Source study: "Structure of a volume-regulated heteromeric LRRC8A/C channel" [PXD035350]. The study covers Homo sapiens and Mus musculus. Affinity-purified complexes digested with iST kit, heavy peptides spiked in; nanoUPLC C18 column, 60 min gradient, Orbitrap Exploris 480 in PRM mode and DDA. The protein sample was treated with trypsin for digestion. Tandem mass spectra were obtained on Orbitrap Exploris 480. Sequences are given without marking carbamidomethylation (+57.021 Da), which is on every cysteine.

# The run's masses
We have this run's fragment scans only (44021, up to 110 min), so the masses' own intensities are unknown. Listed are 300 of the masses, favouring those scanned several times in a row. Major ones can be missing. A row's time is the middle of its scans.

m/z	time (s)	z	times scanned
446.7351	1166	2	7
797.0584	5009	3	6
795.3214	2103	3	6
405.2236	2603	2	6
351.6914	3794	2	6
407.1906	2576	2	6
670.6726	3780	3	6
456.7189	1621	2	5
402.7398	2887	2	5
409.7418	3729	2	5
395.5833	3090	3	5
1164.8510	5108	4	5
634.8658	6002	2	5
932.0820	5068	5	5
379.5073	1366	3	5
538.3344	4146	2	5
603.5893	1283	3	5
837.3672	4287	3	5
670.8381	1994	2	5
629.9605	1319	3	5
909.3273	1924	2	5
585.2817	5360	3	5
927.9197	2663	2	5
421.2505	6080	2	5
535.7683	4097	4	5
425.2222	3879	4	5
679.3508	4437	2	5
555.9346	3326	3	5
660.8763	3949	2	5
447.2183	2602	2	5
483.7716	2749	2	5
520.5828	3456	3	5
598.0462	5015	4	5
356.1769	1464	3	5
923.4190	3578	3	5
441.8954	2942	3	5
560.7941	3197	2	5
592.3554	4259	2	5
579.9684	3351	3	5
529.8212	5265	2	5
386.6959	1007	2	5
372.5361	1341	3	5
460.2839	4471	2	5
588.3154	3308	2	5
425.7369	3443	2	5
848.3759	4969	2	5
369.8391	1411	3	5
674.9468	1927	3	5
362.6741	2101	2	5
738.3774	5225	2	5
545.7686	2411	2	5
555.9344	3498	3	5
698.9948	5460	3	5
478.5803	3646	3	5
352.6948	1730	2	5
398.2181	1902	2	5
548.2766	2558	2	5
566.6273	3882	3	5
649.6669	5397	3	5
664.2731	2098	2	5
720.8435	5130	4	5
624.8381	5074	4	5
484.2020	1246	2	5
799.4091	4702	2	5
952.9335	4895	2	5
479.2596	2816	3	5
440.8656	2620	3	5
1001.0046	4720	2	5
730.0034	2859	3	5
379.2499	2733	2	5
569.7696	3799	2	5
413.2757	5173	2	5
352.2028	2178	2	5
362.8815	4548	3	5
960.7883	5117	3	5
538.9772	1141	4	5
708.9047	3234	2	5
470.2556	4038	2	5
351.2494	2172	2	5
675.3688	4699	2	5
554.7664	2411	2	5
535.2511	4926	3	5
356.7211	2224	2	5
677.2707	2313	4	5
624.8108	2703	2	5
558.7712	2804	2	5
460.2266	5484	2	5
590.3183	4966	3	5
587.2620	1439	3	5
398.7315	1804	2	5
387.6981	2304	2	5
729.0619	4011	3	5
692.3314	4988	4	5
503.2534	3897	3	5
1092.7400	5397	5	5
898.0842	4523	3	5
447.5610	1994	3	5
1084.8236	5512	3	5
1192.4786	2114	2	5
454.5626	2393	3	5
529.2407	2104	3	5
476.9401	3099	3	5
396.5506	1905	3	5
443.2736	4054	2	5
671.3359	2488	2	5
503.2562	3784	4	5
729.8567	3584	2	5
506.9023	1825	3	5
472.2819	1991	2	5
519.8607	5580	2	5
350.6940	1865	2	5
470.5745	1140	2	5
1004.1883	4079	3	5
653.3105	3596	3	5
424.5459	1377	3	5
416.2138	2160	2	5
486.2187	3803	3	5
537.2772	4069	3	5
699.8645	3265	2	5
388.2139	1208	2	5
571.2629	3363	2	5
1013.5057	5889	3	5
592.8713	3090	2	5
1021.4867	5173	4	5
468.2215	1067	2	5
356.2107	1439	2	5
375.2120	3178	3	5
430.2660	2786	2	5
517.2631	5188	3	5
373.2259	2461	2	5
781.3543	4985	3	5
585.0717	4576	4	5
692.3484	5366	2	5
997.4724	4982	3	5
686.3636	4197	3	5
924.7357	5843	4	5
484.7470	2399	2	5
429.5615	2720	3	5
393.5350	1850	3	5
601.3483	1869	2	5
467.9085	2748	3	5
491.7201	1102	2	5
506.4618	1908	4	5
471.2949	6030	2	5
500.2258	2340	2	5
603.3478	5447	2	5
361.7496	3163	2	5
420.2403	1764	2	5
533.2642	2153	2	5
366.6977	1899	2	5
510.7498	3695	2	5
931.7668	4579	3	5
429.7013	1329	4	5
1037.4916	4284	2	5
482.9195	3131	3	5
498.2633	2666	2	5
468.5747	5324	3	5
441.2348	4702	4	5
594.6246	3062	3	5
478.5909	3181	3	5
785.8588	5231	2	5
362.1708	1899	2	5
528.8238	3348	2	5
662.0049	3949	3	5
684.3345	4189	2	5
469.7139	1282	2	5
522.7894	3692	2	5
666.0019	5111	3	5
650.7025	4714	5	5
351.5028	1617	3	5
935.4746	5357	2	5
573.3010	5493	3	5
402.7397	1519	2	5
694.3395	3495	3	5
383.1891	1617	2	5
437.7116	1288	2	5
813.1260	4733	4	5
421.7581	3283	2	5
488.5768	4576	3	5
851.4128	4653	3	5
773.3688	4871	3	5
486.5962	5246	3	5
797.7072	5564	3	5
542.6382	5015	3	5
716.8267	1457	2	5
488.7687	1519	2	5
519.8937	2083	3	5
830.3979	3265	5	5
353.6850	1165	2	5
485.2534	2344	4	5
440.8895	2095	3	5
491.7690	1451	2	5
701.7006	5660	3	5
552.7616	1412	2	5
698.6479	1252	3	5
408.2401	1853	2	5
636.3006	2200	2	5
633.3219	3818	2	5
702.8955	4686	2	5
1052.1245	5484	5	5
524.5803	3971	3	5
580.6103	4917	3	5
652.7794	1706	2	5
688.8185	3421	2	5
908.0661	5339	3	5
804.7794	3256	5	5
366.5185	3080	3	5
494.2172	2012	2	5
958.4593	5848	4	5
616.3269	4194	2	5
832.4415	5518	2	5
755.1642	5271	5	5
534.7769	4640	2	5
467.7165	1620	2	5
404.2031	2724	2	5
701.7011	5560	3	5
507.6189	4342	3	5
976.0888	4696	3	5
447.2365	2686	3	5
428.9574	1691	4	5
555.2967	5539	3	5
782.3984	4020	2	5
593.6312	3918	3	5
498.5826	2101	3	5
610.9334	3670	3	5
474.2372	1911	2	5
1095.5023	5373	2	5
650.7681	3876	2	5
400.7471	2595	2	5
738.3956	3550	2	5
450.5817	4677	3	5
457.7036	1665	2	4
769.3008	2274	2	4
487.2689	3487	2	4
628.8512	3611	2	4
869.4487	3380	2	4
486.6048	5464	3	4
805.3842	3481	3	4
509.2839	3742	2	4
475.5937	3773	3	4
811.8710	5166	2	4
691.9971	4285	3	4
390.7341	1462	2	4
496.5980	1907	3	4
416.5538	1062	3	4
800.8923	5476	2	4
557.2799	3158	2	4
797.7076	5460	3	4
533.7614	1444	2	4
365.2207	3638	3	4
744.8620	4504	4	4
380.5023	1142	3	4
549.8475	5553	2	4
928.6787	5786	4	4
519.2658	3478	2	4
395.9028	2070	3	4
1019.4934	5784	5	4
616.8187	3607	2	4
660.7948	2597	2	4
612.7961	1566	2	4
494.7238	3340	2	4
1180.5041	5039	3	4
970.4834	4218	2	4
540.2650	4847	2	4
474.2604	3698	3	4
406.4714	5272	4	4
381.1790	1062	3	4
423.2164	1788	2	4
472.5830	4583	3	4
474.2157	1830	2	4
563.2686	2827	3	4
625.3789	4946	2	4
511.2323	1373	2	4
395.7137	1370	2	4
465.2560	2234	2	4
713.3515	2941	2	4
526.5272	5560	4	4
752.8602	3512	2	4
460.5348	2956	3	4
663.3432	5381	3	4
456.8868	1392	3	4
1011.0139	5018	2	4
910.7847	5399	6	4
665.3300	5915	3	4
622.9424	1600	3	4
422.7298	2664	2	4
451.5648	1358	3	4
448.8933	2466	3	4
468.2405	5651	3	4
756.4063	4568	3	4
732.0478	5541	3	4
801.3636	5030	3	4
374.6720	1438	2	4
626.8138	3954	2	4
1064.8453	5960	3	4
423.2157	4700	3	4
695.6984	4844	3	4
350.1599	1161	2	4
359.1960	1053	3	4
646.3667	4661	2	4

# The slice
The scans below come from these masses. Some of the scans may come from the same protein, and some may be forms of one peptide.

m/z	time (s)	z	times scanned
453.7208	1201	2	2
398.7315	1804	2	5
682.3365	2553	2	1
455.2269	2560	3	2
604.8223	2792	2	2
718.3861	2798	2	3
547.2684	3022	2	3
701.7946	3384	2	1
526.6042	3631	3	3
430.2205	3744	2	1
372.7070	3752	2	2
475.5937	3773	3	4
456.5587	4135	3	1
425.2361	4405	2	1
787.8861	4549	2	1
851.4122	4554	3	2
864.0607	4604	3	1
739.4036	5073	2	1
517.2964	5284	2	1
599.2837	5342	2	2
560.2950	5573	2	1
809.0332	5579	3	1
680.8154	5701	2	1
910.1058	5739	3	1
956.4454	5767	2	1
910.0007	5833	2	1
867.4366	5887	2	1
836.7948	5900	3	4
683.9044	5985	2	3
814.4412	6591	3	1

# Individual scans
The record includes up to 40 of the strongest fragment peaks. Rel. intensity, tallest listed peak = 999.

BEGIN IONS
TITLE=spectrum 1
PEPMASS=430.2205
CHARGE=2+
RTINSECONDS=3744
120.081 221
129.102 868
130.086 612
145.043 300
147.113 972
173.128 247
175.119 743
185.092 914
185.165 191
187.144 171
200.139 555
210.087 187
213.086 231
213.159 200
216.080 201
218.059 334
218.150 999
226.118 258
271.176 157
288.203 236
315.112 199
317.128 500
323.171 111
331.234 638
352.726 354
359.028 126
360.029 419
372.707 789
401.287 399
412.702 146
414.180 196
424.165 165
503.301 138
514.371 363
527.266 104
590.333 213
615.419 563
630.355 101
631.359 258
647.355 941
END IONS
Putative peptide: DPGCVLAK [tentative, 50%] / DPGCVIAK [tentative, 50%]
Leucine and isoleucine cannot be told apart here.
Source protein: Acetyl-CoA carboxylase 1 (ACACA, Q13085)
Fragment matches (first sequence):
y1-18	129.102
y1-17	130.086
y1	147.113
a2	185.092
int(VL-28)	185.165
y2-18	200.139
b2	213.086
int(VL)	213.159
int(GC)	218.059
y2	218.150
int(PGC)	315.112
int(GCV)	317.128
y3	331.234
y7^2	372.707
int(PGCV)	414.180
int(PGCVL)	527.266
y5	590.333
y6	647.355

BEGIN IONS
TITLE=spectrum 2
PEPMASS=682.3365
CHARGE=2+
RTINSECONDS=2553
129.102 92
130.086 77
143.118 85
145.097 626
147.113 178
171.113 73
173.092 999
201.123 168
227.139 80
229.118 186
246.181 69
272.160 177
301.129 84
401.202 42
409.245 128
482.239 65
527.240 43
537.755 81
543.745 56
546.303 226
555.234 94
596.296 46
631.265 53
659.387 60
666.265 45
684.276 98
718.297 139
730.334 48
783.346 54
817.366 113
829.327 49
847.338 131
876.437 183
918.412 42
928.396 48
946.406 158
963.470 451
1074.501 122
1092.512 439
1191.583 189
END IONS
Putative peptide: TAVESGCIHYVK [firm, 99%]
Source protein: Acetyl-CoA carboxylase 1 (ACACA, Q13085)
Fragment matches:
y1-18	129.102
y1-17	130.086
int(AV-28)	143.118
a2	145.097
y1	147.113
int(AV)	171.113
b2	173.092
int(VE-28)	201.123
int(VE)	229.118
y2	246.181
b3	272.160
int(HY)	301.129
b4	401.202
y3	409.245
y8^2	482.239
b6-18	527.240
y9-18^2	537.755
y4	546.303
y10^2	596.296
y5	659.387
y7	876.437
y8	963.470
y9-18	1074.501
y9	1092.512
y10	1191.583

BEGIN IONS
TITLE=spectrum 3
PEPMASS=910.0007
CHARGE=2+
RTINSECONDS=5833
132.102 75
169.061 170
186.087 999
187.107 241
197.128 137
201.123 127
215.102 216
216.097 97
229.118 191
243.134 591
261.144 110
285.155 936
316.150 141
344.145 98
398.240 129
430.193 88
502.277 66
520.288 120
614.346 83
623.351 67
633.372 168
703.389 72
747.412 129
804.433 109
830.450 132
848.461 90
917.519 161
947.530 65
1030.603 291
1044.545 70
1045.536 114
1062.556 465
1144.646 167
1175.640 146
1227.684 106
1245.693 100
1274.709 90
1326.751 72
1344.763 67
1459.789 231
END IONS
Putative peptide: GQVLPAHTLLNTVDVEL [firm, 99%]
Source protein: Acetyl-CoA carboxylase 1 (ACACA, Q13085)
Fragment matches:
y1	132.102
b2-17	169.061
b2	186.087
int(VD-28)	187.107
int(TV)	201.123
int(VD)	215.102
int(NT)	216.097
int(VE)	229.118
y2-18	243.134
y2	261.144
b3	285.155
int(TVD)	316.150
int(DVE)	344.145
b4	398.240
int(NTVD)	430.193
int(PAHTL)	520.288
b12-18^2	614.346
b12^2	623.351
int(PAHTLL)	633.372
b7	703.389
b8	804.433
b9	917.519
b10	1030.603
b11	1144.646
b12-18	1227.684
b12	1245.693
b13-18	1326.751
b13	1344.763
b14	1459.789

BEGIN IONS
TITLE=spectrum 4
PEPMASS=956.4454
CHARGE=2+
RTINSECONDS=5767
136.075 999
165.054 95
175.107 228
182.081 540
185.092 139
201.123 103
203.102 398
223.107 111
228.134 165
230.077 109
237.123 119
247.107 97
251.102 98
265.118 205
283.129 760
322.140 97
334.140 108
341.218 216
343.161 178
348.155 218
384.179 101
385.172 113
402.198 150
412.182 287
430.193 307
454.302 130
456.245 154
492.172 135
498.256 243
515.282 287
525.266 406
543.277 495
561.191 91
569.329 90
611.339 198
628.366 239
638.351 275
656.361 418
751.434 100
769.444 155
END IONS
Putative peptide: LSDGGLLLSYDGSSYTTY [good, 90%]
Source protein: Acetyl-CoA carboxylase 1 (ACACA, Q13085)
Fragment matches:
Imm-Y	136.075
int(TT-28)	175.107
y1	182.081
int(TT-18)	185.092
b2	201.123
int(TT)	203.102
int(SY-28)	223.107
int(GGL)	228.134
int(DGG)	230.077
int(SY)	251.102
y2-18	265.118
y2	283.129
int(GGLL)	341.218
int(DGGL)	343.161
y3	384.179
a5	402.198
b5-18	412.182
b5	430.193
a6	515.282
b6-18	525.266
b6	543.277
a7	628.366
b7-18	638.351
b7	656.361
b8-18	751.434
b8	769.444

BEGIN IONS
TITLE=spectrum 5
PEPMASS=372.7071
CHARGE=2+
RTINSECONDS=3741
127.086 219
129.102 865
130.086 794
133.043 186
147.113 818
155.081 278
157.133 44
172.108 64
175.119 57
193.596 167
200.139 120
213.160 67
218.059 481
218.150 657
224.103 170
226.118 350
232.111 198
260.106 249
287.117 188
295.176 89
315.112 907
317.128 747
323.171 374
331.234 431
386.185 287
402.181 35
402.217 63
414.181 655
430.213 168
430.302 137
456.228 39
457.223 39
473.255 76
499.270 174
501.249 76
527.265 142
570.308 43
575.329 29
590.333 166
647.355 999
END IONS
Putative peptide: PGCVLAK [tentative, 50%] / PGCVIAK [tentative, 50%]
Leucine and isoleucine cannot be told apart here.
Source protein: Acetyl-CoA carboxylase 1 (ACACA, Q13085)
Fragment matches (first sequence):
a2	127.086
y1-18	129.102
y1-17	130.086
Imm-C(cam)	133.043
y1	147.113
b2	155.081
y2-18	200.139
int(VL)	213.160
int(GC)	218.059
y2	218.150
int(CV-28)	232.111
int(CV)	260.106
a3	287.117
b3	315.112
int(GCV)	317.128
y3	331.234
a4	386.185
b4	414.181
int(GCVL)	430.213
y4	430.302
a5	499.270
b5	527.265
y5	590.333
y6	647.355

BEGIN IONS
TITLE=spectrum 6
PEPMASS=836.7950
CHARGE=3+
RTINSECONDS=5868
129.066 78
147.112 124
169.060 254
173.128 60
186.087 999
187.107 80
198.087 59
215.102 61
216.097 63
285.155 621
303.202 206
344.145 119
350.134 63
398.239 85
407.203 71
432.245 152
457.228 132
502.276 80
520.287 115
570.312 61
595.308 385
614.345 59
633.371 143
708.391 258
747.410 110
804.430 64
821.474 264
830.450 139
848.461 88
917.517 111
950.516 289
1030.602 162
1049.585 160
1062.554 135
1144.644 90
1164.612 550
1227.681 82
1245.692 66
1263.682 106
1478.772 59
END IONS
Compared with scan 3, this peptide measures about 689.38 Da heavier. Shared peaks include that scan's b2, b3, b4, b8, b9, b10, b11 and b12. Moved by the same mass: scan 3's y1 to 821.474 (y7 here), y2 to 950.516 (y8 here).
Putative peptide: GQVLPAHTLLNTVDVELIYEGVK [firm, 99%]
Source protein: Acetyl-CoA carboxylase 1 (ACACA, Q13085)
Fragment matches:
y1	147.112
b2-17	169.060
b2	186.087
int(VD-28)	187.107
int(NT-18)	198.087
int(VD)	215.102
int(NT)	216.097
b3	285.155
y3	303.202
int(DVE)	344.145
int(YEG)	350.134
b4	398.239
int(PAHT)	407.203
y4	432.245
int(DVEL)	457.228
int(PAHTL)	520.287
y5	595.308
b12-18^2	614.345
int(PAHTLL)	633.371
y6	708.391
b8	804.430
y7	821.474
b9	917.517
y8	950.516
b10	1030.602
y9	1049.585
b11	1144.644
y10	1164.612
b12-18	1227.681
b12	1245.692
y11	1263.682
y13	1478.772

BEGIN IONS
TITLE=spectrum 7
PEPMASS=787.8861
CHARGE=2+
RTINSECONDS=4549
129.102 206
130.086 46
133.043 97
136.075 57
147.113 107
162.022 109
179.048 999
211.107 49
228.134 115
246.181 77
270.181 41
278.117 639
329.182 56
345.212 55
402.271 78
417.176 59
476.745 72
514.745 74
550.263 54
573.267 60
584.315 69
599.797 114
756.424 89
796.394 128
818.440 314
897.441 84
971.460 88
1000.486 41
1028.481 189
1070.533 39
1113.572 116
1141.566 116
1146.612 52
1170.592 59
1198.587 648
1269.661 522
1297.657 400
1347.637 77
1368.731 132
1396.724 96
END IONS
Putative peptide: VQAERPDTMLGVVC [firm, 99%]
Source protein: Acetyl-CoA carboxylase 1 (ACACA, Q13085)
Fragment matches:
Imm-C(cam)	133.043
y1	179.048
b2-17	211.107
b2	228.134
int(LGV)	270.181
y2	278.117
b9^2	514.745
b5	584.315
b11^2	599.797
b7	796.394
b8	897.441
a9	1000.486
b9	1028.481
a10	1113.572
b10	1141.566
a11	1170.592
b11	1198.587
a12	1269.661
b12	1297.657
y12	1347.637
a13	1368.731
b13	1396.724

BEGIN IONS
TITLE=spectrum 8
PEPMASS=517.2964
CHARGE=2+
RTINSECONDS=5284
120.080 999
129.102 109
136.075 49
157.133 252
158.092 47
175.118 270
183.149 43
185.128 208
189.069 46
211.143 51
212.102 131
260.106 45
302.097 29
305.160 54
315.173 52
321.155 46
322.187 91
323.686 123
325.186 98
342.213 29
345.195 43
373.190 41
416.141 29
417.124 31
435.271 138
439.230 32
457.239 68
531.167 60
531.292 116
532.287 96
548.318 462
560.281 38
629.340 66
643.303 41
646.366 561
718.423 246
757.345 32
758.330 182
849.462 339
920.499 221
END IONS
Putative peptide: IAMGIPLYR [firm, 99%]
Source protein: Acetyl-CoA carboxylase 1 (ACACA, Q13085)
Fragment matches:
Imm-Y	136.075
a2	157.133
y1-17	158.092
y1	175.118
int(IP-28)	183.149
b2	185.128
int(MG)	189.069
int(IP)	211.143
int(AMG)	260.106
y2-17	321.155
a4	345.195
b4	373.190
y4-17	531.292
y4	548.318
y6	718.423
y7	849.462
y8	920.499

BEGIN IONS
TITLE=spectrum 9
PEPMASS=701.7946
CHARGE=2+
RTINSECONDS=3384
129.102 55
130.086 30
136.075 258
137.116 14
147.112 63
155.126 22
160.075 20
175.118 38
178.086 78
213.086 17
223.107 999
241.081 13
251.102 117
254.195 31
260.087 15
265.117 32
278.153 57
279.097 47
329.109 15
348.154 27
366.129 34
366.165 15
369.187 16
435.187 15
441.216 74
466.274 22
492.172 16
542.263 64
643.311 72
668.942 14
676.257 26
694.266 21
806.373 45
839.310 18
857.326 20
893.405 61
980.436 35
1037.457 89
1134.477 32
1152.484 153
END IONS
Putative peptide: SYDGSSYTTYMK [firm, 99%]
Source protein: Acetyl-CoA carboxylase 1 (ACACA, Q13085)
Fragment matches:
y1-18	129.102
y1-17	130.086
Imm-Y	136.075
y1	147.112
a2	223.107
b2	251.102
int(DGS)	260.087
int(YT)	265.117
y2	278.153
int(YD)	279.097
int(YTT-18)	348.154
b3	366.129
int(YTT)	366.165
y3	441.216
b5-18	492.172
y4	542.263
y5	643.311
y6	806.373
y7	893.405
y8	980.436
y9	1037.457
y10-18	1134.477
y10	1152.484

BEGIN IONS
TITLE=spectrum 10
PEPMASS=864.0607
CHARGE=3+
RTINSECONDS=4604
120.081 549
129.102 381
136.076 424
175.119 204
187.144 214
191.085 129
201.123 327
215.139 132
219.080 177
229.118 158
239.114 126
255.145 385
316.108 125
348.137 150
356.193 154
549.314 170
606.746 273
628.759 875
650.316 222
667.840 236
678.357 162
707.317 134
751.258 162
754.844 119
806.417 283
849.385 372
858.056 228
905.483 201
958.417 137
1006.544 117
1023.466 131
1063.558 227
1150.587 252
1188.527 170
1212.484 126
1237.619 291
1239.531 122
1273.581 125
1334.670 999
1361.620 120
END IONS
Putative peptide: ITSENPDEGFKPSSGTVQELNFR plus a calcium ion in place of two protons (+37.947 Da), site not determined [good, 90%]
Source protein: Acetyl-CoA carboxylase 1 (ACACA, Q13085) (or a close relative)
Fragment matches:
Imm-F	120.081
y1	175.119
a2	187.144
int(TV)	201.123
b2	215.139
y4	549.314
b11^2	628.759
y12^2	667.840
y5	678.357
y6	806.417
p-18^3	858.056
y7	905.483
y18^2	1023.466
y9	1063.558
y10	1150.587
y21^2	1188.527
y11	1237.619
y12	1334.670

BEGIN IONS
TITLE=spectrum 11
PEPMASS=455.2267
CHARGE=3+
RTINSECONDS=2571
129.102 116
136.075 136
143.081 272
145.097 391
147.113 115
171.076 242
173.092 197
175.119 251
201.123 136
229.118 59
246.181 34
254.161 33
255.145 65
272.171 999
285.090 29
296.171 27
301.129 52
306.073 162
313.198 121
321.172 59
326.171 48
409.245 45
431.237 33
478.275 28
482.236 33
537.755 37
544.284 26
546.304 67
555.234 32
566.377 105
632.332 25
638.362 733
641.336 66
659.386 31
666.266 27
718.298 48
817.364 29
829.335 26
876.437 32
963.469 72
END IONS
The same neutral mass as scan 2, at another charge and at about the same time. Recurring here: that scan's y1, y2, y3, y4, y5, y7, y8 and y8^2.
Putative peptide: TAVESGCIHYVK [firm, 99%]
Source protein: Acetyl-CoA carboxylase 1 (ACACA, Q13085)
Fragment matches:
y1-18	129.102
Imm-Y	136.075
a2	145.097
y1	147.113
b2	173.092
y2	246.181
y3	409.245
y8^2	482.236
y9-18^2	537.755
y4	546.304
y5	659.386
y7	876.437
y8	963.469

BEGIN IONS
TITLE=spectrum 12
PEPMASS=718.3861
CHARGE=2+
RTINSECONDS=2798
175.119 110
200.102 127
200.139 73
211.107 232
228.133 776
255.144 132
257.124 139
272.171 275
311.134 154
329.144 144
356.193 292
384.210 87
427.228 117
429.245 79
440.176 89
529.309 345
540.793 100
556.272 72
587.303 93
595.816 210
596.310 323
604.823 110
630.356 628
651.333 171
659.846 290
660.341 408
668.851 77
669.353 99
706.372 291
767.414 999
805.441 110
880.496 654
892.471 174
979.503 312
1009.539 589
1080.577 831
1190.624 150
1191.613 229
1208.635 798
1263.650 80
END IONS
Putative peptide: VQQAELHTGSLPR [firm, 99%]
Source protein: Acetyl-CoA carboxylase 1 (ACACA, Q13085)
Fragment matches:
y1	175.119
int(QA)	200.102
a2	200.139
b2-17	211.107
b2	228.133
y2-17	255.144
int(QQ)	257.124
y2	272.171
int(QAE-18)	311.134
int(QAE)	329.144
b3	356.193
y7^2	384.210
b4	427.228
y5	529.309
y10^2	540.793
b5	556.272
y11-18^2	595.816
y11-17^2	596.310
y11^2	604.823
y6	630.356
y12-18^2	659.846
y12-17^2	660.341
y12^2	668.851
b6	669.353
y7	767.414
y8	880.496
y9	1009.539
y10	1080.577
y11-18	1190.624
y11-17	1191.613
y11	1208.635
Looks chimeric with: ATGGGLSSVGGGSSTIK/2 at m/z 718.37, with y8 706.372, y9 805.441, y10 892.471, y11 979.503, y15 1263.650

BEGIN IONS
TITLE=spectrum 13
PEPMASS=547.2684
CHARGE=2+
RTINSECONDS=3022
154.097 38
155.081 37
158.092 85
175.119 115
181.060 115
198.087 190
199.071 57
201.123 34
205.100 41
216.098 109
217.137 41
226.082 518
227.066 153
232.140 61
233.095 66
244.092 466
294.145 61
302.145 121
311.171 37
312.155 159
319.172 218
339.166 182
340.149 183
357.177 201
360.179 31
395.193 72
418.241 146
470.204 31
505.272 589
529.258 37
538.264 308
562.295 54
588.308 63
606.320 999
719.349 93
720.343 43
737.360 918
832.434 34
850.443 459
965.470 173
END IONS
Putative peptide: QDIMTSVSGR [firm, 99%]
Source protein: Acetyl-CoA carboxylase 1 (ACACA, Q13085)
Fragment matches:
y1-17	158.092
y1	175.119
int(MT-28)	205.100
a2	216.098
b2-18	226.082
b2-17	227.066
y2	232.140
int(MT)	233.095
b2	244.092
y3-17	302.145
y3	319.172
b3-18	339.166
b3-17	340.149
b3	357.177
y7-18^2	360.179
y4	418.241
b4-18	470.204
y5	505.272
p-18^2	538.264
y6-18	588.308
y6	606.320
y7-18	719.349
y7	737.360
y8-18	832.434
y8	850.443
y9	965.470

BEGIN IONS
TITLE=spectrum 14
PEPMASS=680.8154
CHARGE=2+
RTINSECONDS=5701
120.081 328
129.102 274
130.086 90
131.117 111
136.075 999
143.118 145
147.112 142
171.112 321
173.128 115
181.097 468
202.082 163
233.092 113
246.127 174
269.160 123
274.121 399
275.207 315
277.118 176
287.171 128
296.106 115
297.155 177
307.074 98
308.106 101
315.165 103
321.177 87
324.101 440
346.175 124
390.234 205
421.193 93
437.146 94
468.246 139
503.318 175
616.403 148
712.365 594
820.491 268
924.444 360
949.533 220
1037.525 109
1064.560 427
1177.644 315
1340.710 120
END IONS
Putative peptide: YCLPDPFFSSK [firm, 99%]
Source protein: Acetyl-CoA carboxylase 1 (ACACA, Q13085)
Fragment matches:
Imm-F	120.081
y1-18	129.102
y1-17	130.086
Imm-Y	136.075
y1	147.112
a2	296.106
y3	321.177
b2	324.101
y4	468.246
y6	712.365
y8	924.444
y9	1037.525

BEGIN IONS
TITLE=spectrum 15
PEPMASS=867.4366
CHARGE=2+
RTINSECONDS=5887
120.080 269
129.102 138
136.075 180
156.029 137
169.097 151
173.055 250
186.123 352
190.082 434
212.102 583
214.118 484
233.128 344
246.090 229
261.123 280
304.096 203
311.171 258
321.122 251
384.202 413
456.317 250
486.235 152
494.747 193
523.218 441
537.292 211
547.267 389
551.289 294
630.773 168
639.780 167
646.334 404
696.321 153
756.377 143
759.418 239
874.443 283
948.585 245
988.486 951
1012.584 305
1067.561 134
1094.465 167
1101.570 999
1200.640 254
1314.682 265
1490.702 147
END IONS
Putative peptide: VFHYVLDNLVNVMNG [firm, 99%]
Source protein: Acetyl-CoA carboxylase 1 (ACACA, Q13085)
Fragment matches:
Imm-F	120.080
Imm-Y	136.075
y2-17	173.055
int(VN-28)	186.123
y2	190.082
int(VN)	214.118
int(MN)	246.090
y3-17	304.096
y3	321.122
b3	384.202
b8-17^2	486.235
b8^2	494.747
b4	547.267
b9^2	551.289
b5	646.334
b6	759.418
b7	874.443
b8	988.486
b9	1101.570
b10	1200.640
b11	1314.682

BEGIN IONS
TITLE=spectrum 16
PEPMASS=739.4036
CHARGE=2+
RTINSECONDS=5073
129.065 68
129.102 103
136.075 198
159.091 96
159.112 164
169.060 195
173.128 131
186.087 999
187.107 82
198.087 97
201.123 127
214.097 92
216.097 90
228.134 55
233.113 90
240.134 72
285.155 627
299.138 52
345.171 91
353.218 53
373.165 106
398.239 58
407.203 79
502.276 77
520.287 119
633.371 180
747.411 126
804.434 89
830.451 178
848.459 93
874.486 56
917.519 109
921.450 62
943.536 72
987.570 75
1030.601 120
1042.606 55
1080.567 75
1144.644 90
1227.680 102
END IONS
Relative to scan 3, the neutral mass is about 341.19 Da lighter. Shared peaks include scan 3's b2, b3, b4, b8, b9, b10 and b11.
Putative peptide: GQVLPAHTLLNTVD [firm, 99%]
Source protein: Acetyl-CoA carboxylase 1 (ACACA, Q13085)
Fragment matches:
b2-17	169.060
int(TV-28)	173.128
b2	186.087
int(NT-18)	198.087
int(TV)	201.123
int(NT)	216.097
int(QV)	228.134
y2	233.113
b3	285.155
b4	398.239
int(PAHT)	407.203
int(PAHTL)	520.287
int(PAHTLL)	633.371
b8	804.434
b9	917.519
b10	1030.601
y10	1080.567
b11	1144.644
b12-18	1227.680

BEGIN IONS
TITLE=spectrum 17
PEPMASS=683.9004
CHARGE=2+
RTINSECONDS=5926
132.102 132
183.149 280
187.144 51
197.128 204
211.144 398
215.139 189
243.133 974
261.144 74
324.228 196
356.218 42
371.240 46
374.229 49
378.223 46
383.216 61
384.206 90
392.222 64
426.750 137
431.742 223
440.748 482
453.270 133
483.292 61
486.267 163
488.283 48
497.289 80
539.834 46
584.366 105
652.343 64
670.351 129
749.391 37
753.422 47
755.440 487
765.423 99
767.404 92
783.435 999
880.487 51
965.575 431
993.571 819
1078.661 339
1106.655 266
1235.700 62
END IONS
Putative peptide: TLRDPSLPLLEL [firm, 99%]
Source protein: Acetyl-CoA carboxylase 1 (ACACA, Q13085)
Fragment matches:
y1	132.102
int(LP-28)	183.149
a2	187.144
b2-18	197.128
int(LP)	211.144
b2	215.139
y2-18	243.133
y2	261.144
int(LPL)	324.228
y3-18	356.218
b3	371.240
y3	374.229
b7-18^2	383.216
b7^2	392.222
b8-18^2	431.742
b8^2	440.748
int(PLLE)	453.270
b4	486.267
b9-18^2	488.283
b9^2	497.289
y5	584.366
b6-18	652.343
b6	670.351
a7	755.440
b7-18	765.423
b7	783.435
b8	880.487
a9	965.575
b9	993.571
a10	1078.661
b10	1106.655
b11	1235.700

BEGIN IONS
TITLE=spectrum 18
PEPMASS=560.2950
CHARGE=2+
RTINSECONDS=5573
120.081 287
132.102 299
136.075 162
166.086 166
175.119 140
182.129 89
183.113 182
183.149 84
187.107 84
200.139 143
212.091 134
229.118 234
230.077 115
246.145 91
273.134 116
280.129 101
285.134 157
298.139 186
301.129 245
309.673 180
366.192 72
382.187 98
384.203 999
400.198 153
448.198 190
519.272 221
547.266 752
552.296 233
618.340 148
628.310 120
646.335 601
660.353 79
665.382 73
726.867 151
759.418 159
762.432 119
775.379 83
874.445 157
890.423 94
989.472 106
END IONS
Relative to scan 15, this peptide measures about 614.28 Da lighter. Recurring here: scan 15's b3, b4, b5, b6 and b7.
Putative peptide: VFHYVLDNL [firm, 99%]
Source protein: Acetyl-CoA carboxylase 1 (ACACA, Q13085)
Fragment matches:
Imm-F	120.081
y1	132.102
Imm-Y	136.075
y2-17	229.118
int(DN)	230.077
y2	246.145
int(HY-28)	273.134
int(FH)	285.134
int(HY)	301.129
b3-18	366.192
b3	384.203
int(HYV)	400.198
int(FHY)	448.198
a4	519.272
b4	547.266
a5	618.340
b5	646.335
b6	759.418
b7	874.445

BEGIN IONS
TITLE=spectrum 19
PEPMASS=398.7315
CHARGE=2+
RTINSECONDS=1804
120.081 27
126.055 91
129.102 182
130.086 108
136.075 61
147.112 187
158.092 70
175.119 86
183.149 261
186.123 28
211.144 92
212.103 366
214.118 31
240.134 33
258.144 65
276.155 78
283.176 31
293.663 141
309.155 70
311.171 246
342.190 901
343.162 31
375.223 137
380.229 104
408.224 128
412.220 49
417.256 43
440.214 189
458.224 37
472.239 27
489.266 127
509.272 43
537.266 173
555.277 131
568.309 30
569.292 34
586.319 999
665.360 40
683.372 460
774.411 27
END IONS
Putative peptide: IPPNVEK [firm, 99%]
Source protein: Acetyl-CoA carboxylase 1 (ACACA, Q13085)
Fragment matches:
y1-18	129.102
y1-17	130.086
y1	147.112
a2	183.149
int(NV-28)	186.123
b2	211.144
int(PN)	212.103
int(NV)	214.118
y2-18	258.144
y2	276.155
y5^2	293.663
int(PPN)	309.155
int(PNV)	311.171
y6^2	342.190
int(NVE)	343.162
y3	375.223
int(PPNV)	408.224
int(PNVE)	440.214
y4-17	472.239
y4	489.266
int(PPNVE)	537.266
y5-18	568.309
y5-17	569.292
y5	586.319
y6-18	665.360
y6	683.372

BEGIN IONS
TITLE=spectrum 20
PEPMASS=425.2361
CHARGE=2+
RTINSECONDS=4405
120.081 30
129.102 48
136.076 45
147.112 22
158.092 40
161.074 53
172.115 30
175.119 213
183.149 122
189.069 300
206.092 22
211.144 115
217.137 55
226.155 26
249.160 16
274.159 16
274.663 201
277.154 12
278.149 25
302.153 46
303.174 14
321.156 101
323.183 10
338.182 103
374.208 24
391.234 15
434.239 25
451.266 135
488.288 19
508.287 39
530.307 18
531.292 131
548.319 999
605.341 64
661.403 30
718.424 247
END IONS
Relative to scan 8, the neutral mass is about 184.12 Da lighter. Shared peaks include scan 8's y1, y4 and y6. Shifted by that mass: that scan's b4 to 189.069 (b2 here).
Putative peptide: MGIPLYR [firm, 99%]
Source protein: Acetyl-CoA carboxylase 1 (ACACA, Q13085)
Fragment matches:
Imm-Y	136.076
y1-17	158.092
a2	161.074
y1	175.119
int(IP-28)	183.149
b2	189.069
int(IP)	211.144
int(LY-28)	249.160
a3	274.159
y4^2	274.663
int(LY)	277.154
b3	302.153
y2-17	321.156
y2	338.182
int(PLY)	374.208
y3-17	434.239
y3	451.266
y4-18	530.307
y4-17	531.292
y4	548.319
y5	661.403
y6	718.424

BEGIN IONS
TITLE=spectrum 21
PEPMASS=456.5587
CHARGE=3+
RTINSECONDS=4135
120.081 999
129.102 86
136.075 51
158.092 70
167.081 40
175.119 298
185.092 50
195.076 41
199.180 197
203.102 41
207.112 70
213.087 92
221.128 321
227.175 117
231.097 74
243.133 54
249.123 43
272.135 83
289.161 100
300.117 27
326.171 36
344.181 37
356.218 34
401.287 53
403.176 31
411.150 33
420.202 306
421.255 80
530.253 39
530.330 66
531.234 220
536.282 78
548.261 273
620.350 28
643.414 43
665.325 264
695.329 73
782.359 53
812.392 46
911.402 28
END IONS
Putative peptide: LLETESFQMNR [firm, 99%]
Source protein: Acetyl-CoA carboxylase 1 (ACACA, Q13085)
Fragment matches:
Imm-F	120.081
y1-17	158.092
y1	175.119
a2	199.180
int(ET-28)	203.102
int(ET-18)	213.087
b2	227.175
int(ET)	231.097
int(LE)	243.133
y2-17	272.135
y2	289.161
int(LET-18)	326.171
int(LET)	344.181
b3	356.218
y3-17	403.176
y3	420.202
y4-18	530.253
y4-17	531.234
y4	548.261
y5	695.329
y6	782.359
y7	911.402
Looks chimeric with: TFEDFVR/2 at m/z 457.22, with b2 249.123, y3 421.255, y4 536.282, y5 665.325, y6 812.392

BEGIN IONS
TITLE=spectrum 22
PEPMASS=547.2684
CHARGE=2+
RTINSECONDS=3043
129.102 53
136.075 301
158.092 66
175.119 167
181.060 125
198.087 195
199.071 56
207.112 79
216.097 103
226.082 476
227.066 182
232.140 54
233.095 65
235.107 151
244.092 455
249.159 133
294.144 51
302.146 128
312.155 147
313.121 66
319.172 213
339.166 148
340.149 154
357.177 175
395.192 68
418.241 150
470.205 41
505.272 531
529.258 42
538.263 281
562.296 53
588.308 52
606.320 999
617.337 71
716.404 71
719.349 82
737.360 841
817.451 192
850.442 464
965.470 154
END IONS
Same precursor as scan 13 and at about the same time. The peaks in common include that scan's y2, y3, y4, y5, y6, y7, y8 and y9.
Putative peptide: QDIMTSVSGR [firm, 99%]
Source protein: Acetyl-CoA carboxylase 1 (ACACA, Q13085)
Fragment matches:
y1-17	158.092
y1	175.119
a2	216.097
b2-18	226.082
b2-17	227.066
y2	232.140
int(MT)	233.095
b2	244.092
y3-17	302.146
y3	319.172
b3-18	339.166
b3-17	340.149
b3	357.177
y4	418.241
b4-18	470.205
y5	505.272
p-18^2	538.263
y6-18	588.308
y6	606.320
y7-18	719.349
y7	737.360
y8	850.442
y9	965.470

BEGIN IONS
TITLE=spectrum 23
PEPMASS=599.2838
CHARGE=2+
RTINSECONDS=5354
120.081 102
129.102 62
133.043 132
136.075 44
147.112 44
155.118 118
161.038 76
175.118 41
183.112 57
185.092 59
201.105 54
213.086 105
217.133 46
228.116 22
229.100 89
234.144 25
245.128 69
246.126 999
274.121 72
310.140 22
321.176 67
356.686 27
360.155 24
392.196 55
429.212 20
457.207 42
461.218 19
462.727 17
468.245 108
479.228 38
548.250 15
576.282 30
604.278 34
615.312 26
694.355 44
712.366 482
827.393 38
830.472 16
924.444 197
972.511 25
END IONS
Compared with scan 14, the neutral mass is about 163.06 Da lighter. Shared peaks include scan 14's y1, y3, y4, y6 and y8.
Putative peptide: CLPDPFFSSK [firm, 99%]
Source protein: Acetyl-CoA carboxylase 1 (ACACA, Q13085)
Fragment matches:
Imm-F	120.081
y1-18	129.102
a1	133.043
y1	147.112
int(PD-28)	185.092
int(PD)	213.086
int(PF-28)	217.133
y2	234.144
int(PF)	245.128
a2	246.126
b2	274.121
int(PDP)	310.140
y3	321.176
y6^2	356.686
int(DPF)	360.155
int(PFF)	392.196
int(PDPF)	457.207
y8^2	462.727
y4	468.245
int(PFFS)	479.228
int(PDPFF)	604.278
y5	615.312
y6-18	694.355
y6	712.366
y7	827.393
y8	924.444

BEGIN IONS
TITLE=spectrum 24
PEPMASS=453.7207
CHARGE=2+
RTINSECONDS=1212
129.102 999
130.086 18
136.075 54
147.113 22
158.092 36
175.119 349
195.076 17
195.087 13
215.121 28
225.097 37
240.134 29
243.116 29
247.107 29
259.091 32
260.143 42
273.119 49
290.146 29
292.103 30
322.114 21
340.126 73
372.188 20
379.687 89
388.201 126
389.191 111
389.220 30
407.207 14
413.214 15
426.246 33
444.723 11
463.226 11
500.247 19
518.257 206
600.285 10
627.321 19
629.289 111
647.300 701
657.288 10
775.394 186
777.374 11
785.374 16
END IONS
Putative peptide: MKEEVDR [firm, 99%]
Source protein: Acetyl-CoA carboxylase 1 (ACACA, Q13085)
Fragment matches:
y1-17	158.092
y1	175.119
b2-17	243.116
int(EE)	259.091
b2	260.143
y2-17	273.119
y2	290.146
y3-17	372.188
y6-17^2	379.687
y6^2	388.201
y4-18	500.247
y4	518.257
y5-18	629.289
y5	647.300
y6	775.394

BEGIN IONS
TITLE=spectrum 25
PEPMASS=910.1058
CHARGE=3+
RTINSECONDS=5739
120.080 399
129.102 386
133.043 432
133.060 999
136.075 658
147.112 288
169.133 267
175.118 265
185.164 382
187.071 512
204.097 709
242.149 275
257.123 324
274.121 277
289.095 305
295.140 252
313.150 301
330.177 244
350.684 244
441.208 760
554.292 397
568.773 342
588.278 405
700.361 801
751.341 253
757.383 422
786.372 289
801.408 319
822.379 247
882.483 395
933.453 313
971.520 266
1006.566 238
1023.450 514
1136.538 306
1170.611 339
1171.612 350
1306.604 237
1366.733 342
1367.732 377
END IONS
Putative peptide: KEMAQYASNITSVLCQFPSQQIAN [good, 90%]
Source protein: Acetyl-CoA carboxylase 1 (ACACA, Q13085)
Fragment matches:
Imm-F	120.080
Imm-C(cam)	133.043
y1	133.060
Imm-Y	136.075
y2-17	187.071
y2	204.097
int(PSQ-18)	295.140
int(PSQ)	313.150
int(PSQQ)	441.208
int(PSQQI)	554.292
b10^2	568.773
b5	588.278
b6	751.341
y7	757.383
b7	822.379
b9	1023.450
b10	1136.538
b12-18	1306.604

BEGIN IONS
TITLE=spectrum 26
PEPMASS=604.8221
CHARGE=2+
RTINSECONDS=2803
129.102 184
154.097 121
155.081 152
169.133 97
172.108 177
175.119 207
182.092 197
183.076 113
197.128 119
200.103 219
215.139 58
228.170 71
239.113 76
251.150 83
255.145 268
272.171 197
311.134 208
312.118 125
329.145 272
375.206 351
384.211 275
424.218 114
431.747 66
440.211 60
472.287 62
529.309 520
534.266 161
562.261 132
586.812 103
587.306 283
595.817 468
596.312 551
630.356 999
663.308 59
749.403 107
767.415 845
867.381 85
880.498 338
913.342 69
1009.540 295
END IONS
Relative to scan 12, the neutral mass is about 227.13 Da lighter. Recurring here: that scan's y1, y2, y5, y6, y7, y7^2, y8 and y9. Shifted by that mass: scan 12's b4 to 200.103 (b2 here), b5 to 329.145 (b3 here).
Putative peptide: QAELHTGSLPR [firm, 99%]
Source protein: Acetyl-CoA carboxylase 1 (ACACA, Q13085)
Fragment matches:
a2	172.108
y1	175.119
b2-18	182.092
b2-17	183.076
b2	200.103
int(HT)	239.113
int(LH)	251.150
y2-17	255.145
y2	272.171
b3-18	311.134
b3-17	312.118
b3	329.145
y7-18^2	375.206
y7^2	384.211
b4-18	424.218
y8-18^2	431.747
y4	472.287
y5	529.309
b5-17	562.261
p-18^2	595.817
p-17^2	596.312
y6	630.356
b6-17	663.308
y7-18	749.403
y7	767.415
y8	880.498
y9	1009.540

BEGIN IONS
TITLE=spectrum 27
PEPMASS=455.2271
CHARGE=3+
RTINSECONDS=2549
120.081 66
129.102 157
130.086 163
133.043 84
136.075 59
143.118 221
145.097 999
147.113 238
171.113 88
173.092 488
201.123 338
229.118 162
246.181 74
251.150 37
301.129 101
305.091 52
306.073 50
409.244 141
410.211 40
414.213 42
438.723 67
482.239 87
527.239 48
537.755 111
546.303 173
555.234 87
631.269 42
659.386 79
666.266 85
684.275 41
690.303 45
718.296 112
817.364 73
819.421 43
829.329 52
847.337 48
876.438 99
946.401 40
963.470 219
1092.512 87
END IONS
The same neutral mass as scan 2, at another charge and at about the same time. Recurring here: scan 2's y2, y3, y4, y5, y7, y8, y8^2 and y9.
Putative peptide: TAVESGCIHYVK [firm, 99%]
Source protein: Acetyl-CoA carboxylase 1 (ACACA, Q13085)
Fragment matches:
y1-18	129.102
y1-17	130.086
Imm-C(cam)	133.043
Imm-Y	136.075
int(AV-28)	143.118
a2	145.097
y1	147.113
int(AV)	171.113
b2	173.092
int(VE-28)	201.123
int(VE)	229.118
y2	246.181
int(IH)	251.150
int(HY)	301.129
int(SGC)	305.091
y3	409.244
y6^2	410.211
int(IHY)	414.213
y7^2	438.723
y8^2	482.239
y9-18^2	537.755
y4	546.303
y5	659.386
y6	819.421
y7	876.438
y8	963.470
y9	1092.512

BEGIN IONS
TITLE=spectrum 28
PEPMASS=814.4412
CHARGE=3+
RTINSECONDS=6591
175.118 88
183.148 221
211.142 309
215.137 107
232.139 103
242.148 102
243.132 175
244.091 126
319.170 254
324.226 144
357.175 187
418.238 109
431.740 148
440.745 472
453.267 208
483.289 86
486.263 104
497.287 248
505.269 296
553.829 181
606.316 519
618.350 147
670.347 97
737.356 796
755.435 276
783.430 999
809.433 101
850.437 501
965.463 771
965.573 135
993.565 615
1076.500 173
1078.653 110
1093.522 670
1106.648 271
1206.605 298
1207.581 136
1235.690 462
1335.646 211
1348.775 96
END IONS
Against scan 17, this peptide measures about 1074.52 Da heavier. Recurring here: scan 17's b4, b6, b7, b8^2, b9, b9^2, b10 and b11. Shifted by that mass: scan 17's y1 to 1206.605 (y11 here), y2 to 1335.646 (y12 here).
Putative peptide: TLRDPSLPLLELQDIMTSVSGR [firm, 99%]
Source protein: Acetyl-CoA carboxylase 1 (ACACA, Q13085)
Fragment matches:
y1	175.118
int(LP-28)	183.148
int(LP)	211.142
b2	215.137
y2	232.139
int(LQ)	242.148
int(LE)	243.132
int(QD)	244.091
y3	319.170
int(LPL)	324.226
int(LQD)	357.175
y4	418.238
b8-18^2	431.740
b8^2	440.745
int(PLLE)	453.267
b4	486.263
b9^2	497.287
y5	505.269
b10^2	553.829
y6	606.316
b11^2	618.350
b6	670.347
y7	737.356
a7	755.435
b7	783.430
y8	850.437
y9	965.463
a9	965.573
b9	993.565
y10-17	1076.500
a10	1078.653
y10	1093.522
b10	1106.648
y11	1206.605
b11	1235.690
y12	1335.646
b12	1348.775

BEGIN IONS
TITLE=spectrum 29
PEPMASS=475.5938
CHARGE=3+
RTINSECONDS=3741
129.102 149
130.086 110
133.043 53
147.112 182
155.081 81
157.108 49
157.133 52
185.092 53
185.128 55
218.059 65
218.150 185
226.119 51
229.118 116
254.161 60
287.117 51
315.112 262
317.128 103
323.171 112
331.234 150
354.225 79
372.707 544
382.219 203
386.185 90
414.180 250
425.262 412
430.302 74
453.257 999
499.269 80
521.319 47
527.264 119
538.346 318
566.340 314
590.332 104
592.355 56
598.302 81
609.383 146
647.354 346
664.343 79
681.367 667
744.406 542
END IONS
Putative peptide: RPGAALDPGCVLAK [tentative, 50%] / RPGAALDPGCVIAK [tentative, 50%]
Leucine and isoleucine cannot be told apart here.
Source protein: Acetyl-CoA carboxylase 1 (ACACA, Q13085)
Fragment matches (first sequence):
y1-18	129.102
y1-17	130.086
Imm-C(cam)	133.043
y1	147.112
int(PG)	155.081
int(AL-28)	157.133
int(AL)	185.128
int(GC)	218.059
y2	218.150
int(PGA)	226.119
int(LD)	229.118
b2	254.161
int(PGC)	315.112
int(GCV)	317.128
y3	331.234
a4	354.225
y7^2	372.707
b4	382.219
int(PGCV)	414.180
a5	425.262
y4	430.302
b5	453.257
int(PGCVL)	527.264
a6	538.346
b6	566.340
y5	590.332
int(PGCVLA)	598.302
y6	647.354
b7-17	664.343
b7	681.367
y7	744.406

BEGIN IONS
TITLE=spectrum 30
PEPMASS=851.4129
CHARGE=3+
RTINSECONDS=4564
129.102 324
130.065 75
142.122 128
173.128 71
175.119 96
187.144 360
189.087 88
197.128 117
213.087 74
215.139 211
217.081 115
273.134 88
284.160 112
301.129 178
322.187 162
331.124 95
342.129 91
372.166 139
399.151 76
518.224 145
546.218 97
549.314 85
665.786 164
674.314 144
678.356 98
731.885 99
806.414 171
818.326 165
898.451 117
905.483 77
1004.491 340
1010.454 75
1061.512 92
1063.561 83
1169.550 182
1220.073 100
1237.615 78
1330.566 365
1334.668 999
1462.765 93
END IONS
Compared with scan 10, this peptide measures about 37.94 Da lighter. Shared peaks include that scan's y1, y4, y5, y6, y7, y9, y11 and y12. Moved by the same mass, divided by the ion's charge: scan 10's y18^2 to 1004.491, y21^2 to 1169.550.
Putative peptide: ITSENPDEGFKPSSGTVQELNFR [firm, 99%]
Source protein: Acetyl-CoA carboxylase 1 (ACACA, Q13085) (or a close relative)
Fragment matches:
y1	175.119
a2	187.144
int(TS)	189.087
b2-18	197.128
int(PD)	213.087
b2	215.139
int(SE)	217.081
b3-18	284.160
y2	322.187
int(SEN)	331.124
int(PDE)	342.129
int(PDEG)	399.151
int(PDEGF)	546.218
y4	549.314
int(PDEGFK)	674.314
y5	678.356
y13^2	731.885
y6	806.414
y16^2	898.451
y7	905.483
y18^2	1004.491
y19^2	1061.512
y9	1063.561
y21^2	1169.550
y22^2	1220.073
y11	1237.615
y12	1334.668
y13	1462.765

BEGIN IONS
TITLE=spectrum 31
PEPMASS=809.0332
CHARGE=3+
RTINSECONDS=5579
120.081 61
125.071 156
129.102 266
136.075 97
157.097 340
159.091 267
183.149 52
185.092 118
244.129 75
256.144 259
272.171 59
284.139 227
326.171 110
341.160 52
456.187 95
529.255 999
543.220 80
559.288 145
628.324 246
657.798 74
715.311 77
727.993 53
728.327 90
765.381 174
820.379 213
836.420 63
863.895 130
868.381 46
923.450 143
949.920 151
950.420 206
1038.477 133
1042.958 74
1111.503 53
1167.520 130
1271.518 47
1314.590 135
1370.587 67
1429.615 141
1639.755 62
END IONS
Putative peptide: GVSPWGDSPIDFEDSAHVPCPR [firm, 99%]
Source protein: Acetyl-CoA carboxylase 1 (ACACA, Q13085)
Fragment matches:
Imm-F	120.081
a2	129.102
b2	157.097
Imm-W	159.091
int(SP)	185.092
b3	244.129
int(PW-28)	256.144
y2	272.171
int(PW)	284.139
int(PID)	326.171
int(PWG)	341.160
int(PWGD)	456.187
y4	529.255
int(PWGDS)	543.220
y5	628.324
y11^2	657.798
y12^2	715.311
y19^3	727.993
y19^3 iso1	728.327
y6	765.381
y14^2	820.379
y7	836.420
y15^2	863.895
y8	923.450
y17^2	949.920
y17^2 iso1	950.420
y9	1038.477
y18^2	1042.958
b11	1111.503
y10	1167.520
y11	1314.590
y12	1429.615
y14	1639.755

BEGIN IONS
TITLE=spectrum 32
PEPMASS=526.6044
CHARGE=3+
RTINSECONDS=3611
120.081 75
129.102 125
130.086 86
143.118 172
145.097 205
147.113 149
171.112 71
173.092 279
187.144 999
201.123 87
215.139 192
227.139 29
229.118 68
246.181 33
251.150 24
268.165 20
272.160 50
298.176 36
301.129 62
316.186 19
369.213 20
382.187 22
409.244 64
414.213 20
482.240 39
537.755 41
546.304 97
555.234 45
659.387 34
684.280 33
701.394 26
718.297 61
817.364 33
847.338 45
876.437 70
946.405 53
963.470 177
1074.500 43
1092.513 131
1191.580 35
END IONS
Compared with scan 27, this peptide measures about 214.13 Da heavier. The peaks in common include scan 27's y2, y3, y4, y5, y7, y8, y8^2 and y9.
Putative peptide: TLTAVESGCIHYVK [firm, 99%]
Source protein: Acetyl-CoA carboxylase 1 (ACACA, Q13085)
Fragment matches:
y1-18	129.102
y1-17	130.086
int(AV-28)	143.118
int(TA-28)	145.097
y1	147.113
int(AV)	171.112
int(TA)	173.092
a2	187.144
int(VE-28)	201.123
b2	215.139
int(VE)	229.118
y2	246.181
int(IH)	251.150
int(TAV)	272.160
b3-18	298.176
int(HY)	301.129
b3	316.186
b4-18	369.213
y3	409.244
int(IHY)	414.213
y8^2	482.240
y9-18^2	537.755
y4	546.304
y5	659.387
y7	876.437
y8	963.470
y9-18	1074.500
y9	1092.513
y10	1191.580

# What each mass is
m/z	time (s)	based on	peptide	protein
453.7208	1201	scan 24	MKEEVDR	ACACA
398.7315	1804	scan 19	IPPNVEK	ACACA
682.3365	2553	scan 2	TAVESGCIHYVK	ACACA
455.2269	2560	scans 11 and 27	TAVESGCIHYVK	ACACA
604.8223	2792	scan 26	QAELHTGSLPR	ACACA
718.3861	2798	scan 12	VQQAELHTGSLPR	ACACA
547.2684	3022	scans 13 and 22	QDIMTSVSGR	ACACA
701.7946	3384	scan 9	SYDGSSYTTYMK	ACACA
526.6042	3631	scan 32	TLTAVESGCIHYVK	ACACA
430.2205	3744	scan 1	DPGCVLAK (I or L uncertain)	ACACA
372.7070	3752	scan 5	PGCVLAK (I or L uncertain)	ACACA
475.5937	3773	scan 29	RPGAALDPGCVLAK (I or L uncertain)	ACACA
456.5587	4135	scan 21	LLETESFQMNR	ACACA
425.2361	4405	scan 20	MGIPLYR	ACACA
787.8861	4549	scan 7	VQAERPDTMLGVVC	ACACA
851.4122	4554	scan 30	ITSENPDEGFKPSSGTVQELNFR	ACACA (or a close relative)
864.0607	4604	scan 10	ITSENPDEGFKPSSGTVQELNFR plus a calcium ion in place of two protons (+37.947 Da), site not determined	ACACA (or a close relative)
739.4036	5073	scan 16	GQVLPAHTLLNTVD	ACACA
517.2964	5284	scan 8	IAMGIPLYR	ACACA
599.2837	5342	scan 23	CLPDPFFSSK	ACACA
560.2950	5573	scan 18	VFHYVLDNL	ACACA
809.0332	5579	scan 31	GVSPWGDSPIDFEDSAHVPCPR	ACACA
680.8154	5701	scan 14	YCLPDPFFSSK	ACACA
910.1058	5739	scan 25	KEMAQYASNITSVLCQFPSQQIAN	ACACA
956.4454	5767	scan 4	LSDGGLLLSYDGSSYTTY	ACACA
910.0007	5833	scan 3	GQVLPAHTLLNTVDVEL	ACACA
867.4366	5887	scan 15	VFHYVLDNLVNVMNG	ACACA
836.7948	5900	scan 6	GQVLPAHTLLNTVDVELIYEGVK	ACACA
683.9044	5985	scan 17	TLRDPSLPLLEL	ACACA
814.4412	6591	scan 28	TLRDPSLPLLELQDIMTSVSGR	ACACA

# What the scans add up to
- Scans 1, 2, 3, 4, 5, 6, 7, 8, 9, 10, 11, 12, 13, 14, 15, 16, 17, 18, 19, 20, 21, 22, 23, 24, 25, 26, 27, 28, 29, 30, 31 and 32: 28 peptides of Acetyl-CoA carboxylase 1 (ACACA, Q13085). These scans cover residues 464-472, 481-502, 510-532, 597-607, 621-634, 658-680, 709-733, 790-817, 826-838, 852-877, 888-916 and 920-943 of its 2346 residues. 1 of the peptides could also come from a close relative.